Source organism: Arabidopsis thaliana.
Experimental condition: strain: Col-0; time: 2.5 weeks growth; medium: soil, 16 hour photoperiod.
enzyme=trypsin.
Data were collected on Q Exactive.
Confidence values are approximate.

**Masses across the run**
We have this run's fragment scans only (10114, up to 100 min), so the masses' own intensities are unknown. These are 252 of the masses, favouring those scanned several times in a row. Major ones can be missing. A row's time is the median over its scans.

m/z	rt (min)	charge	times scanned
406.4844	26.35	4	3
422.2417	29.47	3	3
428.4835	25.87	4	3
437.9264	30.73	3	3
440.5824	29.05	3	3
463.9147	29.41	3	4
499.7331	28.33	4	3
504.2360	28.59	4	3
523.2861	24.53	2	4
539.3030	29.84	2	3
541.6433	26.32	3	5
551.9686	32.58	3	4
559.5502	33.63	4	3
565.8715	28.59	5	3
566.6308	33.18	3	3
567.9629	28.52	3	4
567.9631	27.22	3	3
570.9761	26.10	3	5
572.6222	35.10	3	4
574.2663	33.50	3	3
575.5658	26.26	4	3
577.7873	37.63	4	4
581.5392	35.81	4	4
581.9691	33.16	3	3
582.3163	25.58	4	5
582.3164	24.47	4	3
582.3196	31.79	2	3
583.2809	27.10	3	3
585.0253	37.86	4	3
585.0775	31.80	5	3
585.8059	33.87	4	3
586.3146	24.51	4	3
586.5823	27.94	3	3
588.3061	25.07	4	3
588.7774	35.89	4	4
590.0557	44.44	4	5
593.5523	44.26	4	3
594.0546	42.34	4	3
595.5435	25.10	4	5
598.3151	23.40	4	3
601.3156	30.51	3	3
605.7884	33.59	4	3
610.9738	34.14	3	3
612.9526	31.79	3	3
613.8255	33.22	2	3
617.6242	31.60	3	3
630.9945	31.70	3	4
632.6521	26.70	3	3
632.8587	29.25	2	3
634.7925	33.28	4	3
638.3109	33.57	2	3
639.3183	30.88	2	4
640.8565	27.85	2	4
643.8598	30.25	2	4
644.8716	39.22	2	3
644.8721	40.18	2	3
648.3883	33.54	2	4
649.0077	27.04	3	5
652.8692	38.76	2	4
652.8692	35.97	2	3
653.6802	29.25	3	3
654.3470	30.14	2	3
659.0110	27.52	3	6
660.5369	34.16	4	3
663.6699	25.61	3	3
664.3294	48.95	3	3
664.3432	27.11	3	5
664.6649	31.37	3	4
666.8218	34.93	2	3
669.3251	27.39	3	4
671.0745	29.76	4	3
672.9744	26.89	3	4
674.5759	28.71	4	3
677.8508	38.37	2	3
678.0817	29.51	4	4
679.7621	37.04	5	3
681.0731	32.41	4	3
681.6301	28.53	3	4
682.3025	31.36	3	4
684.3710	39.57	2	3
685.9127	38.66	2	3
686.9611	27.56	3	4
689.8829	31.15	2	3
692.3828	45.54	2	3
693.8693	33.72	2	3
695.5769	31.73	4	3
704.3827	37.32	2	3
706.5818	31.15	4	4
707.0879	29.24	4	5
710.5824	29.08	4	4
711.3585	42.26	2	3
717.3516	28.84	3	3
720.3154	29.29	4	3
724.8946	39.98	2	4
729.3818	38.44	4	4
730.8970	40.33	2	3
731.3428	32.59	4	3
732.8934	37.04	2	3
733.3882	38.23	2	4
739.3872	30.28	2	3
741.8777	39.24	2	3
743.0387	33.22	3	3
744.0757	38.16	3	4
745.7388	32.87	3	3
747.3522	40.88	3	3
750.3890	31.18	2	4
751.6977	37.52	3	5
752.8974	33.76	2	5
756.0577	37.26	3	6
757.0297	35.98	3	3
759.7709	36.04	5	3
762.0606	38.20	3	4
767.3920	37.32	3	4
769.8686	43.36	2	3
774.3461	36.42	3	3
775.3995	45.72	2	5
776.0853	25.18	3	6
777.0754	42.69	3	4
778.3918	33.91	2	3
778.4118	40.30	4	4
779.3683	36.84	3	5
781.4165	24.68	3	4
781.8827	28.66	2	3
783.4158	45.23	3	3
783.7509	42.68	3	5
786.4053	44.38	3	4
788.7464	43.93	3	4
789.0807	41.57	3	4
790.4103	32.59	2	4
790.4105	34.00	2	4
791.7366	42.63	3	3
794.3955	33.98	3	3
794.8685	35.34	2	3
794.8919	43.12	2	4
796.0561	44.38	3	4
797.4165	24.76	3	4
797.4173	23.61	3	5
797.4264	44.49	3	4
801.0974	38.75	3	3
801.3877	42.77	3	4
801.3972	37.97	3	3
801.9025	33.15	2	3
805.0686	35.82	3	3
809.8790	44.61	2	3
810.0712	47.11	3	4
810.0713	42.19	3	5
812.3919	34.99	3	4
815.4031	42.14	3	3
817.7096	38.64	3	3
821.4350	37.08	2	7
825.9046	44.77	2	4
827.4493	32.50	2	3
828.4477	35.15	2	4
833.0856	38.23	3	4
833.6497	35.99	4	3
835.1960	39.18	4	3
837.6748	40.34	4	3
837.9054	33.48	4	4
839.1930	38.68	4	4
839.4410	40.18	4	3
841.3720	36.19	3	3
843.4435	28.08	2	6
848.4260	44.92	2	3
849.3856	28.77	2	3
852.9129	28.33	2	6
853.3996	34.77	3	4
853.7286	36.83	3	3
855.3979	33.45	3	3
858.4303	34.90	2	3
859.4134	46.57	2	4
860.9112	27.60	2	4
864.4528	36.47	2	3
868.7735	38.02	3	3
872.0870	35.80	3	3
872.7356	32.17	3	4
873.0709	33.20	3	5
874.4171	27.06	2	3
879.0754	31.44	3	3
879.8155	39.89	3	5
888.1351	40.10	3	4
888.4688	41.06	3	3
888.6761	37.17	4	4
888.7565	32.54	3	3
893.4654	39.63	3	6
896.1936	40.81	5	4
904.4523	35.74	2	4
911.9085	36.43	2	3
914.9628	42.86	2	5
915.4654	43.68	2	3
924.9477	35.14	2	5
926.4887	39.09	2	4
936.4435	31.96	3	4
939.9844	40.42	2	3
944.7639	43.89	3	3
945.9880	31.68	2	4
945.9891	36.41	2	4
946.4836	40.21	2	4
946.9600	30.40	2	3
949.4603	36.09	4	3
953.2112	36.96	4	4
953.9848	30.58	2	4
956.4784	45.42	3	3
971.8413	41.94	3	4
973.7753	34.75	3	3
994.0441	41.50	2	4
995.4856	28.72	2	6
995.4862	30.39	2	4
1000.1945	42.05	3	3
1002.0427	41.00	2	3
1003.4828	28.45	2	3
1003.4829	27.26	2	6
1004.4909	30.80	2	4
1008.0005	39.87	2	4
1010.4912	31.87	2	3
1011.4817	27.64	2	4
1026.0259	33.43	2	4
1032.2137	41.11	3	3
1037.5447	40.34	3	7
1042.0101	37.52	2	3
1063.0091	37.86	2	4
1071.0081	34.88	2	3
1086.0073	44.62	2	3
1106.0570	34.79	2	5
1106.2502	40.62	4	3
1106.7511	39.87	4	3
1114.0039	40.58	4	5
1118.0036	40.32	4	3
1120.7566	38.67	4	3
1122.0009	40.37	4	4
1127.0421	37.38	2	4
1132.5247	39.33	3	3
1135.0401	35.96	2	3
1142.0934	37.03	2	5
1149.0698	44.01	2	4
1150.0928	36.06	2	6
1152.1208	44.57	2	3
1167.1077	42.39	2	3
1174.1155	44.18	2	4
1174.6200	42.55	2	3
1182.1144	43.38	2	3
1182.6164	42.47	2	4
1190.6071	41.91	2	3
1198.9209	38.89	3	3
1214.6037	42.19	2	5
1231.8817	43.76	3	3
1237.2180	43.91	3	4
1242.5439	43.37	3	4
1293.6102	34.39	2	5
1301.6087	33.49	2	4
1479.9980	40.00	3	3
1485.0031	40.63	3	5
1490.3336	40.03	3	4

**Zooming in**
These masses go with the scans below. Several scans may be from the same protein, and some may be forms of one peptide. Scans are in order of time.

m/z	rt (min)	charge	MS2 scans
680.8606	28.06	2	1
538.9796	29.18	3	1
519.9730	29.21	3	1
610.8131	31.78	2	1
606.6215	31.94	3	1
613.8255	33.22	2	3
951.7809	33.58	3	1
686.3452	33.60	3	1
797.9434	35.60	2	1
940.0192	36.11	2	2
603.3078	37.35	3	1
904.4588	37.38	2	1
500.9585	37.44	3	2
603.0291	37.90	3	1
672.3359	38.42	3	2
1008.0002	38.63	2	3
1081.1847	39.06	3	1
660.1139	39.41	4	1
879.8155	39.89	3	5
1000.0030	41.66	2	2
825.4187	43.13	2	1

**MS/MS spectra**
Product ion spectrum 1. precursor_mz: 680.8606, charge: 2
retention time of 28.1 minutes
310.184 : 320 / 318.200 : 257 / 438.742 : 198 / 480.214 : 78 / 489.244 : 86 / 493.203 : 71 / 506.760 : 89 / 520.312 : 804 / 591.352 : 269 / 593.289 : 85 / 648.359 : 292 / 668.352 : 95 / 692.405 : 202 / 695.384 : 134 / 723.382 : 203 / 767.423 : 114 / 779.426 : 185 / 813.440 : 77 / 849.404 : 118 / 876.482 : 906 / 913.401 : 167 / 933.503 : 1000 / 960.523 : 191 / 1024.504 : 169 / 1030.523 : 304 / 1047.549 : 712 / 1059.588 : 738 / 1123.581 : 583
Best hit: VDVNGPSTAPIYK (prob. 0.99)
Identified fragments:
* 438.742 = y8^2
* 520.312 = y4
* 591.352 = y5
* 692.405 = y6
* 779.426 = y7
* 876.482 = y8
* 933.503 = y9
* 1030.523 = y10-NH3
* 1047.549 = y10

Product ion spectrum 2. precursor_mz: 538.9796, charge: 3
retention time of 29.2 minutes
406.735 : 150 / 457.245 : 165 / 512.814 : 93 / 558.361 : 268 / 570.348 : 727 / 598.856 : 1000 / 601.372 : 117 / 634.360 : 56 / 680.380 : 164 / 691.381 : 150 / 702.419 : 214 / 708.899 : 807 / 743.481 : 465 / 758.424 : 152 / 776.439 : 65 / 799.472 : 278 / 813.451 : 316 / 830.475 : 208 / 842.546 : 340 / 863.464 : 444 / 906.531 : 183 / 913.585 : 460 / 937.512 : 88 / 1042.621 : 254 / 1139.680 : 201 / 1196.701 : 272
Best hit: VVGYGPEAVK[Carbamidomethyl]GQLIK (prob. 0.75)
Identified fragments:
* 512.814 = y9-H2O^2
* 558.361 = y5
* 570.348 = y10^2
* 598.856 = y11^2
* 680.380 = y12^2
* 708.899 = y13^2
* 743.481 = y6
* 758.424 = y14^2
* 842.546 = y7
* 913.585 = y8
* 1042.621 = y9
* 1139.680 = y10
* 1196.701 = y11

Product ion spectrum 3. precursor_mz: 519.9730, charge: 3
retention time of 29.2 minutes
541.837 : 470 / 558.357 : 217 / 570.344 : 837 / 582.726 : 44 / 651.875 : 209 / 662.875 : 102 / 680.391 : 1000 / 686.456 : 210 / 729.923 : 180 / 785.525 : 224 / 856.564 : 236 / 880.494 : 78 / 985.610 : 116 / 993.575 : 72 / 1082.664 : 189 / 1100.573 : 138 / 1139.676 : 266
Best hit: VVGYGPEAVKGQLIK (prob. 0.99)
Identified fragments:
* 541.837 = y10^2
* 558.357 = y5
* 570.344 = y11^2
* 651.875 = y12^2
* 680.391 = y13^2
* 686.456 = y6
* 729.923 = y14^2
* 785.525 = y7
* 856.564 = y8
* 985.610 = y9
* 1082.664 = y10
* 1139.676 = y11

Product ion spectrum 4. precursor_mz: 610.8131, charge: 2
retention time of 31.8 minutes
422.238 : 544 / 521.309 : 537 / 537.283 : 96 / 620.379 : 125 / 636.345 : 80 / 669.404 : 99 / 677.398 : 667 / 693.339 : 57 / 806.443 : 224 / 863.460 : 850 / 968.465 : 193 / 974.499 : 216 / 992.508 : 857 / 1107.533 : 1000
Best hit: LDEGEGVVGAFK (prob. 0.99)
Identified fragments:
* 422.238 = y4
* 521.309 = y5
* 620.379 = y6
* 677.398 = y7
* 806.443 = y8
* 863.460 = y9
* 974.499 = y10-H2O
* 992.508 = y10
* 1107.533 = y11

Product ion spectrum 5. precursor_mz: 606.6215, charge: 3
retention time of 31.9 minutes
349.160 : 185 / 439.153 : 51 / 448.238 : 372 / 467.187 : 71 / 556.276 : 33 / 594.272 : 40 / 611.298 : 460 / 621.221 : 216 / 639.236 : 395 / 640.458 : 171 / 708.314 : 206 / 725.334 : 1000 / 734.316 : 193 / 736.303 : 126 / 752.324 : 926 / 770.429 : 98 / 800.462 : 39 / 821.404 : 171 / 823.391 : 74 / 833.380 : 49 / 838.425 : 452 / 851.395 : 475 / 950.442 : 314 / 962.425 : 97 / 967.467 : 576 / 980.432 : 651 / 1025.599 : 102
Best hit: EAHEGDLVELNYVC[Carbamidomethyl]R[Methyl] (prob. 0.90)
Identified fragments:
* 349.160 = y2
* 448.238 = y3
* 467.187 = b4
* 594.272 = y4-NH3
* 611.298 = y4
* 621.221 = b6-H2O
* 639.236 = b6
* 708.314 = y5-NH3
* 725.334 = y5
* 734.316 = b7-H2O
* 752.324 = b7
* 821.404 = y6-NH3
* 823.391 = a8
* 833.380 = b8-H2O
* 838.425 = y6
* 851.395 = b8
* 950.442 = y7-NH3
* 962.425 = b9-H2O
* 967.467 = y7
* 980.432 = b9

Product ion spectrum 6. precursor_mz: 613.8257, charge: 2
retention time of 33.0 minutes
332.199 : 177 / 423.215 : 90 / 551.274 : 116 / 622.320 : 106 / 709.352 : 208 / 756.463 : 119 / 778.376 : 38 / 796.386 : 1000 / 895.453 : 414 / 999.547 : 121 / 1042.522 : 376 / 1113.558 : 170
Best hit: LAFVSSAGAFEK (prob. 0.99)
Identified fragments:
* 332.199 = b3
* 622.320 = y6
* 709.352 = y7
* 778.376 = y8-H2O
* 796.386 = y8
* 895.453 = y9
* 1042.522 = y10
* 1113.558 = y11

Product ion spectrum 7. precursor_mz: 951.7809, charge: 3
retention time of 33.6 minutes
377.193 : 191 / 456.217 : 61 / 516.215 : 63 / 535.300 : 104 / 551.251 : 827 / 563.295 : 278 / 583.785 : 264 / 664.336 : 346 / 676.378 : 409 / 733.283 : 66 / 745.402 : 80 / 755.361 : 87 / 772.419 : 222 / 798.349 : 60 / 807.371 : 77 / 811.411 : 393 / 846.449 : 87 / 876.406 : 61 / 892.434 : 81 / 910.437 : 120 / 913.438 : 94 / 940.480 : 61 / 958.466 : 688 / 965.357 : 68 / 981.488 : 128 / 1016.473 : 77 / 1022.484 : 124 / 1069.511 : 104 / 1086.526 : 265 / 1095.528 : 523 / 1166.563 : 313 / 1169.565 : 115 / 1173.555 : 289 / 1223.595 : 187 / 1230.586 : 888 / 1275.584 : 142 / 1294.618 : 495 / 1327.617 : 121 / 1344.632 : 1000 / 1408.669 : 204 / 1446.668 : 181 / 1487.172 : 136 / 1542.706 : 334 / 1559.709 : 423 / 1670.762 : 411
Best hit: HTGPGILSM[Oxidation]ANAGANTNGSQFFIC[Carbamidomethyl]TE[Methyl]K (prob. 0.85)
Identified fragments:
* 535.300 = a6
* 551.251 = y4
* 563.295 = b6
* 583.785 = b12^2
* 664.336 = y5
* 676.378 = b7
* 745.402 = b8-H2O
* 755.361 = b16^2
* 807.371 = y14-NH3^2
* 811.411 = y6
* 846.449 = b9-CH4SO
* 892.434 = b9-H2O
* 910.437 = b9
* 958.466 = y7
* 981.488 = b10
* 1069.511 = y8-NH3
* 1086.526 = y8
* 1095.528 = b11
* 1166.563 = b12
* 1173.555 = y9
* 1223.595 = b13
* 1230.586 = y10
* 1294.618 = b14
* 1327.617 = y11-NH3
* 1344.632 = y11
* 1408.669 = b15
* 1542.706 = y13-NH3
* 1559.709 = y13
* 1670.762 = y15-NH3

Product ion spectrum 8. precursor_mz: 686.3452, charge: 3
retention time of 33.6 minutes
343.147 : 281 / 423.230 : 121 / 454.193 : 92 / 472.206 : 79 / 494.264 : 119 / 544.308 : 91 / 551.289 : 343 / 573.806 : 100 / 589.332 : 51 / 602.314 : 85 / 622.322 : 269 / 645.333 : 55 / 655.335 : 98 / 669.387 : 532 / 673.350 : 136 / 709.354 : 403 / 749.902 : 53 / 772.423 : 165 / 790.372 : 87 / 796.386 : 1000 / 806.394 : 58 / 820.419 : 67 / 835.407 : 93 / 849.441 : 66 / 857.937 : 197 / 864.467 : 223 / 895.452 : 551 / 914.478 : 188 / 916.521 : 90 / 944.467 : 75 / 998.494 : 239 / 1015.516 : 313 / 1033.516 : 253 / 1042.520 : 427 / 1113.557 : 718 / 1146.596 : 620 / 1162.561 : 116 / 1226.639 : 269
Compared with scan 6, this peptide measures about 830.38 Da heavier. The peaks in common include that scan's y6, y7, y8, y9, y10 and y11. Shifted by that mass: that scan's b3 to 1162.561 (b10 here).
Best hit: NDIESSK[Carbamidomethyl]LAFVSSAGAFEK (prob. 0.70)
Identified fragments:
* 423.230 = y3
* 454.193 = b4-H2O
* 472.206 = b4
* 494.264 = y4
* 551.289 = y5
* 622.322 = y6
* 709.354 = y7
* 749.902 = y14^2
* 796.386 = y8
* 857.937 = y16^2
* 895.452 = y9
* 914.478 = y17^2
* 944.467 = b8
* 998.494 = b9-NH3
* 1015.516 = b9
* 1042.520 = y10
* 1113.557 = y11
* 1162.561 = b10
* 1226.639 = y12

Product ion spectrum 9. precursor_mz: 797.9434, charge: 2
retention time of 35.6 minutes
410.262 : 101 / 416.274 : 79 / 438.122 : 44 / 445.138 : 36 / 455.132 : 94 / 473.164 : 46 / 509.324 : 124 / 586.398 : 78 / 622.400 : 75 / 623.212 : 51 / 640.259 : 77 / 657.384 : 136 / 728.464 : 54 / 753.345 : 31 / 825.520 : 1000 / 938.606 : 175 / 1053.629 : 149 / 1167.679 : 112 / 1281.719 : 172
Best hit: AIENNDLPAAGLVLGK (prob. 0.90)
Identified fragments:
* 473.164 = int(ENND)
* 586.398 = y6
* 640.259 = b6-NH3
* 728.464 = y8
* 753.345 = b7-NH3
* 825.520 = y9
* 938.606 = y10
* 1053.629 = y11
* 1167.679 = y12
* 1281.719 = y13

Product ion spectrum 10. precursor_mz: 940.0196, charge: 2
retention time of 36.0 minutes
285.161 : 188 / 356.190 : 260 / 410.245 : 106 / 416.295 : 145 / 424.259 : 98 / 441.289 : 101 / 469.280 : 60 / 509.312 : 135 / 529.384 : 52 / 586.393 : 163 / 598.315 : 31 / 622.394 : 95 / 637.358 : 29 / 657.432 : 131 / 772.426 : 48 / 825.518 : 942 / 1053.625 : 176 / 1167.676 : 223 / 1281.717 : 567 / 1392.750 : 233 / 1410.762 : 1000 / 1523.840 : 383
Compared with scan 9, this peptide measures about 284.15 Da heavier. The peaks in common include scan 9's y6, y9, y11, y12 and y13.
Best hit: VGQAIENNDLPAAGLVLGK (prob. 0.99)
Identified fragments:
* 285.161 = b3
* 356.190 = b4
* 416.295 = y4
* 469.280 = b5
* 509.312 = int(PAAGLV)
* 586.393 = y6
* 598.315 = b6
* 657.432 = y7
* 825.518 = y9
* 1053.625 = y11
* 1167.676 = y12
* 1281.717 = y13
* 1392.750 = y14-H2O
* 1410.762 = y14
* 1523.840 = y15

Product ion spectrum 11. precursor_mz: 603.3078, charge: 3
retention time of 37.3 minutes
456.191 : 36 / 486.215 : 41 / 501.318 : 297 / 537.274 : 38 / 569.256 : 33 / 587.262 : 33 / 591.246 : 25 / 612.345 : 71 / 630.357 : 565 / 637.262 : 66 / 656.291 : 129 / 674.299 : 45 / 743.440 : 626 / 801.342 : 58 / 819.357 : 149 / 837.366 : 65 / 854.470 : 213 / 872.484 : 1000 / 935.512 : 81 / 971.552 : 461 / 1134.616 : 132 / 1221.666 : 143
Best hit: TVAGEESYVELENVIR (prob. 0.90)
Identified fragments:
* 501.318 = y4
* 569.256 = b6-H2O
* 587.262 = b6
* 612.345 = y5-H2O
* 630.357 = y5
* 656.291 = b7-H2O
* 674.299 = b7
* 743.440 = y6
* 819.357 = b8-H2O
* 837.366 = b8
* 854.470 = y7-H2O
* 872.484 = y7
* 971.552 = y8
* 1134.616 = y9

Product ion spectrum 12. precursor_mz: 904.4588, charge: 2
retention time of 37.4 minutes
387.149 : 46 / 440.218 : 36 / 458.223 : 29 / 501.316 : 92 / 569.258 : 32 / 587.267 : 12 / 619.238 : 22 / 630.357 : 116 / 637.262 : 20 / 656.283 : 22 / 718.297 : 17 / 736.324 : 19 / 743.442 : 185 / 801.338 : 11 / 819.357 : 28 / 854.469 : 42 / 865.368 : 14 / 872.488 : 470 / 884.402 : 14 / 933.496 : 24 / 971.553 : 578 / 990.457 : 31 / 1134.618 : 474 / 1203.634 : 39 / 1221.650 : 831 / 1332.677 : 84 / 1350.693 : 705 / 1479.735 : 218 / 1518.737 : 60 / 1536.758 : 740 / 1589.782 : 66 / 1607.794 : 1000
The same neutral mass as scan 11, in a different charge state and at about the same time. The peaks in common include scan 11's b6, y4, y5, y6, y7, y8 and y9.
Best hit: TVAGEESYVELENVIR (prob. 0.99)
Identified fragments:
* 387.149 = int(AGEE)
* 440.218 = b5-H2O
* 458.223 = b5
* 501.316 = y4
* 569.258 = b6-H2O
* 587.267 = b6
* 630.357 = y5
* 656.283 = b7-H2O
* 743.442 = y6
* 819.357 = b8-H2O
* 854.469 = y7-H2O
* 872.488 = y7
* 971.553 = y8
* 1134.618 = y9
* 1203.634 = y10-H2O
* 1221.650 = y10
* 1332.677 = y11-H2O
* 1350.693 = y11
* 1479.735 = y12
* 1518.737 = y13-H2O
* 1536.758 = y13
* 1589.782 = y14-H2O
* 1607.794 = y14

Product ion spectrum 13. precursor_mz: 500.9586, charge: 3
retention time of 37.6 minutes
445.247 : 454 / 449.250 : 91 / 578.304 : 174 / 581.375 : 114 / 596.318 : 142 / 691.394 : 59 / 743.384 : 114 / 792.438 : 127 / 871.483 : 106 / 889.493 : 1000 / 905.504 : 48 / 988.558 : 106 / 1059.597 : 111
Best hit: LNITAVPTLHFFK (prob. 0.99)
Identified fragments:
* 445.247 = y7^2
* 449.250 = int(PTLH)
* 578.304 = y4
* 596.318 = int(PTLHF)
* 691.394 = y5
* 743.384 = int(PTLHFF)
* 792.438 = y6
* 871.483 = y7-H2O
* 889.493 = y7
* 988.558 = y8
* 1059.597 = y9

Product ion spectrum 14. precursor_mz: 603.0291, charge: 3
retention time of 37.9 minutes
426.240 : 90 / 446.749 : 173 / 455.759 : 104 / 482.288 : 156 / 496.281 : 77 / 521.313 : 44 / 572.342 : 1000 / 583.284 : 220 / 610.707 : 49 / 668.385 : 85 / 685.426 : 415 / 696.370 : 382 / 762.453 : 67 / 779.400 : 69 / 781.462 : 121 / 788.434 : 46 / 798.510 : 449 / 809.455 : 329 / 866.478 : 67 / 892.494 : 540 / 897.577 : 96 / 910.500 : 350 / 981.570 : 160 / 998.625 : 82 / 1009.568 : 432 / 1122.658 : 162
Best hit: AERPELLTVILPQSLK (prob. 0.90)
Identified fragments:
* 446.749 = b8-H2O^2
* 455.759 = b8^2
* 496.281 = b9-H2O^2
* 572.342 = y5
* 583.284 = b5
* 685.426 = y6
* 696.370 = b6
* 781.462 = a7
* 798.510 = y7
* 809.455 = b7
* 892.494 = b8-H2O
* 897.577 = y8
* 910.500 = b8
* 981.570 = a9
* 998.625 = y9
* 1009.568 = b9
* 1122.658 = b10

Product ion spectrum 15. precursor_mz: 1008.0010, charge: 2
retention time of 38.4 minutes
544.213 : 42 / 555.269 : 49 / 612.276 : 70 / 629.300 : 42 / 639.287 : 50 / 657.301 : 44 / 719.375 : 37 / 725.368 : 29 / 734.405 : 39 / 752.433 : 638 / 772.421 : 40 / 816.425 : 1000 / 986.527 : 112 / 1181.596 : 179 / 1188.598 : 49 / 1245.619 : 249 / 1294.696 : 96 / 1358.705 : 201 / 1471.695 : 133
Best hit: GWDQGILGSDGIPPM[Oxidation]LTGGK (prob. 0.90)
Identified fragments:
* 544.213 = b5
* 639.287 = b6-H2O
* 657.301 = b6
* 719.375 = y7
* 752.433 = y8-CH4SO
* 816.425 = y8
* 986.527 = y10
* 1188.598 = y12
* 1245.619 = y13
* 1294.696 = y14-CH4SO
* 1358.705 = y14

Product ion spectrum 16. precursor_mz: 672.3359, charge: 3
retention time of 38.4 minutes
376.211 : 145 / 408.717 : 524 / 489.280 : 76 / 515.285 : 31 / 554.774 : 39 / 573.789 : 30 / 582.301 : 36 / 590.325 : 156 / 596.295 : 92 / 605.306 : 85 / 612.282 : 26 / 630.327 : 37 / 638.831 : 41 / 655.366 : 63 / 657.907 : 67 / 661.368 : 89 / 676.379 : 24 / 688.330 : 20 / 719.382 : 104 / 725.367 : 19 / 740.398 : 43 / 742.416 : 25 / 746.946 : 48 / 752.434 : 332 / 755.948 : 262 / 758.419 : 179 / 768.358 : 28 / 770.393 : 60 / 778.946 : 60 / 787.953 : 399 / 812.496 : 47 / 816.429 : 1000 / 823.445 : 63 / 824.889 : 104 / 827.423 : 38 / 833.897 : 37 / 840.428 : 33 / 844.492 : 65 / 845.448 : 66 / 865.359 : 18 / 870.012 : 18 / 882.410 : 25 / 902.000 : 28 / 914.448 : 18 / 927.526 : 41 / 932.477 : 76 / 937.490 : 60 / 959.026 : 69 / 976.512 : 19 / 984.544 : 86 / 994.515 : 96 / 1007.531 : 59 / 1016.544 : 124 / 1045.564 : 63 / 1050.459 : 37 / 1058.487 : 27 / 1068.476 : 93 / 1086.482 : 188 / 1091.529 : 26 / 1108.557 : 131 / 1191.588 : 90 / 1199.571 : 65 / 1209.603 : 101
Best hit: GWDQGILGSDGIPPM[Oxidation]LTGGK (prob. 0.90)
Identified fragments:
* 408.717 = y8^2
* 605.306 = y6-NH3
* 719.382 = y7
* 752.434 = y8-CH4SO
* 770.393 = b7
* 816.429 = y8
* 914.448 = b9
* 1058.487 = a11
* 1068.476 = b11-H2O
* 1086.482 = b11
* 1199.571 = b12

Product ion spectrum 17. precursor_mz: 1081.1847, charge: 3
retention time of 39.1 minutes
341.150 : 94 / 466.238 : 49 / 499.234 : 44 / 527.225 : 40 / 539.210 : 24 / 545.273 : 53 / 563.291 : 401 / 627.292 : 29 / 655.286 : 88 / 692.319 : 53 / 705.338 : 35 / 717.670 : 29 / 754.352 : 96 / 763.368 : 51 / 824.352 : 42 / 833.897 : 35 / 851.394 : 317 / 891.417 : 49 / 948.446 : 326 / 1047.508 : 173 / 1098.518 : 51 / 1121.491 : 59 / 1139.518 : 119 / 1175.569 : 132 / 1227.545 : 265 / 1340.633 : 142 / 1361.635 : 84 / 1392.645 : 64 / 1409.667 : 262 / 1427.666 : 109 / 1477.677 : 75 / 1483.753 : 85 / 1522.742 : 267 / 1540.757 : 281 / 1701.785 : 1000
Best hit: unknown

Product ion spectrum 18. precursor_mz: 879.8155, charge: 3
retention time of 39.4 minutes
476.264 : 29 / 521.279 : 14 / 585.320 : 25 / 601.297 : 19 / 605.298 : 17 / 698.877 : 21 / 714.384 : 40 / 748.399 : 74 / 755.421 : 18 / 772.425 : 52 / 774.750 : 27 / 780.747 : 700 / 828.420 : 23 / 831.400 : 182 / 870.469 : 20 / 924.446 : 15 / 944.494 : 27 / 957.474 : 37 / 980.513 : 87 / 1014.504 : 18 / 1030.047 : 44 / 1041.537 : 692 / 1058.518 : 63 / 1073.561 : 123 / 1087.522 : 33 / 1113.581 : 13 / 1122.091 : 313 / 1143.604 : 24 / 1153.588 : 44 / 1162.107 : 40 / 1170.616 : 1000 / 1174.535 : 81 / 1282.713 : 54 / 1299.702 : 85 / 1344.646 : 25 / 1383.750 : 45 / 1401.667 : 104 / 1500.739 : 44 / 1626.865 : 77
Best hit: ALIPPSVGYINETLKPIPEEFGPR (prob. 0.99)
Identified fragments:
* 476.264 = y4
* 521.279 = y9^2
* 585.320 = y10^2
* 601.297 = int(PPSVGY)
* 605.298 = y5
* 748.399 = y13-NH3^2
* 780.747 = y21^3
* 831.400 = y7
* 870.469 = y15^2
* 944.494 = y8
* 980.513 = y17^2
* 1030.047 = y18^2
* 1041.537 = y9
* 1073.561 = y19^2
* 1113.581 = y20-NH3^2
* 1122.091 = y20^2
* 1162.107 = y21-NH3^2
* 1170.616 = y21^2
* 1282.713 = y11
* 1383.750 = y12
* 1626.865 = y14

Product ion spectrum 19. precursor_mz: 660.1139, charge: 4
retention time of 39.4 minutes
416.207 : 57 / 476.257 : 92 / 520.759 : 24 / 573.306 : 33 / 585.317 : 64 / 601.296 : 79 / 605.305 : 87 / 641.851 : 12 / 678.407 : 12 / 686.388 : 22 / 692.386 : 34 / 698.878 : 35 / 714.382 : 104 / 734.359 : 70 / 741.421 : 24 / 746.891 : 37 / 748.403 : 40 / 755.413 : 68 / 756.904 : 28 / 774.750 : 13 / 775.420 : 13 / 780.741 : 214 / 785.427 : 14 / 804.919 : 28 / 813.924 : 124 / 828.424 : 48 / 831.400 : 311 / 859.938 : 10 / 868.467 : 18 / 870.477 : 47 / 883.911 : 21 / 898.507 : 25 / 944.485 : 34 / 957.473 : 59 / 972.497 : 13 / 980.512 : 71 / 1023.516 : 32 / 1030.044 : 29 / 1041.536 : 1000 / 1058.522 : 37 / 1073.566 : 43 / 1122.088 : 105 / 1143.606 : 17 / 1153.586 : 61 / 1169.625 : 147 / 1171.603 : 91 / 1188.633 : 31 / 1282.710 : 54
The same neutral mass as scan 18, in a different charge state and at about the same time. Recurring here: that scan's y10^2, y11, y15^2, y17^2, y18^2, y19^2, y20^2 and y21^3.
Best hit: ALIPPSVGYINETLKPIPEEFGPR (prob. 0.99)
Identified fragments:
* 416.207 = y7^2
* 476.257 = y4
* 585.317 = y10^2
* 601.296 = int(PPSVGY)
* 605.305 = y5
* 641.851 = y11^2
* 678.407 = b7
* 692.386 = y12^2
* 734.359 = y6
* 748.403 = y20^3
* 756.904 = y13^2
* 780.741 = y21^3
* 804.919 = y14-H2O^2
* 813.924 = y14^2
* 831.400 = y7
* 870.477 = y15^2
* 898.507 = b9
* 944.485 = y8
* 980.512 = y17^2
* 1023.516 = y9-H2O
* 1030.044 = y18^2
* 1041.536 = y9
* 1073.566 = y19^2
* 1122.088 = y20^2
* 1169.625 = y10
* 1282.710 = y11

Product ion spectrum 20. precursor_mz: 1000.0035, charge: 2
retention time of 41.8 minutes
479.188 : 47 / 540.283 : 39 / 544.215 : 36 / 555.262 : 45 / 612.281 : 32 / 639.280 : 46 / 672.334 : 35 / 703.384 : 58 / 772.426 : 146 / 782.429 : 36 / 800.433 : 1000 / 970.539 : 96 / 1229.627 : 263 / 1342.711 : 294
Compared with scan 15, the neutral mass is about 15.99 Da lighter. The peaks in common include that scan's b5. Moved by the same mass: scan 15's y7 to 703.384, y8 to 800.433, y10 to 970.539, y13 to 1229.627, y14 to 1342.711.
Best hit: GWDQGILGSDGIPPMLTGGK (prob. 0.90)
Identified fragments:
* 540.283 = int(PPMLT)
* 544.215 = b5
* 703.384 = y7
* 782.429 = y8-H2O
* 800.433 = y8
* 970.539 = y10
* 1229.627 = y13
* 1342.711 = y14

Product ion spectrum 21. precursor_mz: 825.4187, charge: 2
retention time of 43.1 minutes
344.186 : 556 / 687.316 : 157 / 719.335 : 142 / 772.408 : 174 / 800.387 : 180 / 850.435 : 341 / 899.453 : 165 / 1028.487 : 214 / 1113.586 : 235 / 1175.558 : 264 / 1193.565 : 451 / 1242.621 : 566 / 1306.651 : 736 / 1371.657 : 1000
Best hit: TEILDDLNKAEEFL (prob. 0.99)
Identified fragments:
* 344.186 = b3
* 687.316 = b6
* 850.435 = y7
* 1113.586 = b10
* 1175.558 = y10-H2O
* 1193.565 = y10
* 1242.621 = b11
* 1306.651 = y11
* 1371.657 = b12

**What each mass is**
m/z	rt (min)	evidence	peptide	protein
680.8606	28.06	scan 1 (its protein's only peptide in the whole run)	VDVNGPSTAPIYK	GPX7 (rests on one peptide)
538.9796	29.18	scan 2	VVGYGPEAVK[Carbamidomethyl]GQLIK (uncertain)	FKBP13, if the peptide is right
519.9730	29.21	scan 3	VVGYGPEAVKGQLIK	FKBP13
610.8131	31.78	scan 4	LDEGEGVVGAFK	PSB27-2
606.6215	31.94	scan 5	EAHEGDLVELNYVC[Carbamidomethyl]R[Methyl]	FKBP16-1
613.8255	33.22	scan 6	LAFVSSAGAFEK	At4g02530
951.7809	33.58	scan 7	HTGPGILSM[Oxidation]ANAGANTNGSQFFIC[Carbamidomethyl]TE[Methyl]K	CYP19-1
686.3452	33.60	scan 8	NDIESSK[Carbamidomethyl]LAFVSSAGAFEK (uncertain)	At4g02530, if the peptide is right
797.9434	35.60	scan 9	AIENNDLPAAGLVLGK	At4g02530
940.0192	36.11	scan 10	VGQAIENNDLPAAGLVLGK	At4g02530
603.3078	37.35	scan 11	TVAGEESYVELENVIR	PSB27-2
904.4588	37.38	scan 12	TVAGEESYVELENVIR	PSB27-2
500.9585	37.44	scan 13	LNITAVPTLHFFK	At2g35010
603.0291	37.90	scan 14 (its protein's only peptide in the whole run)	AERPELLTVILPQSLK	hypothetical protein (A0A654FJC0) (rests on one peptide)
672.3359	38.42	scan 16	GWDQGILGSDGIPPM[Oxidation]LTGGK	FKBP13
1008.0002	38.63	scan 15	GWDQGILGSDGIPPM[Oxidation]LTGGK	FKBP13
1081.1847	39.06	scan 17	unknown	-
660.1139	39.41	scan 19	ALIPPSVGYINETLKPIPEEFGPR	FKBP16-1
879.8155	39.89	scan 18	ALIPPSVGYINETLKPIPEEFGPR	FKBP16-1
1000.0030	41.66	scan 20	GWDQGILGSDGIPPMLTGGK	FKBP13
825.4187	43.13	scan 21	TEILDDLNKAEEFL	PSB27-2

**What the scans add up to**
- Scans 3, 15, 16 and 20: 2 peptides of Peptidyl-prolyl cis-trans isomerase FKBP13, chloroplastic (FKBP13, Q9SCY2). These scans cover residues 99-113 and 148-167 of its 208 residues. Scan 2 may belong here too.
- Scans 4, 11, 12 and 21: 3 peptides of Photosystem II D1 precursor processing protein PSB27-H2, chloroplastic (PSB27-2, Q9ZVZ9). These scans cover residues 72-83, 150-165 and 186-199 of its 199 residues.
- Scans 5, 18 and 19: 2 peptides of Peptidyl-prolyl cis-trans isomerase FKBP16-1, chloroplastic (FKBP16-1, Q944B0). These scans cover residues 100-114 and 163-186 of its 207 residues.
- Scans 6, 9 and 10: 3 peptides of Thylakoid lumenal 16.5 kDa protein, chloroplastic (At4g02530, O22773). These scans cover residues 122-140 and 191-202 of its 216 residues. Scan 8 may belong here too.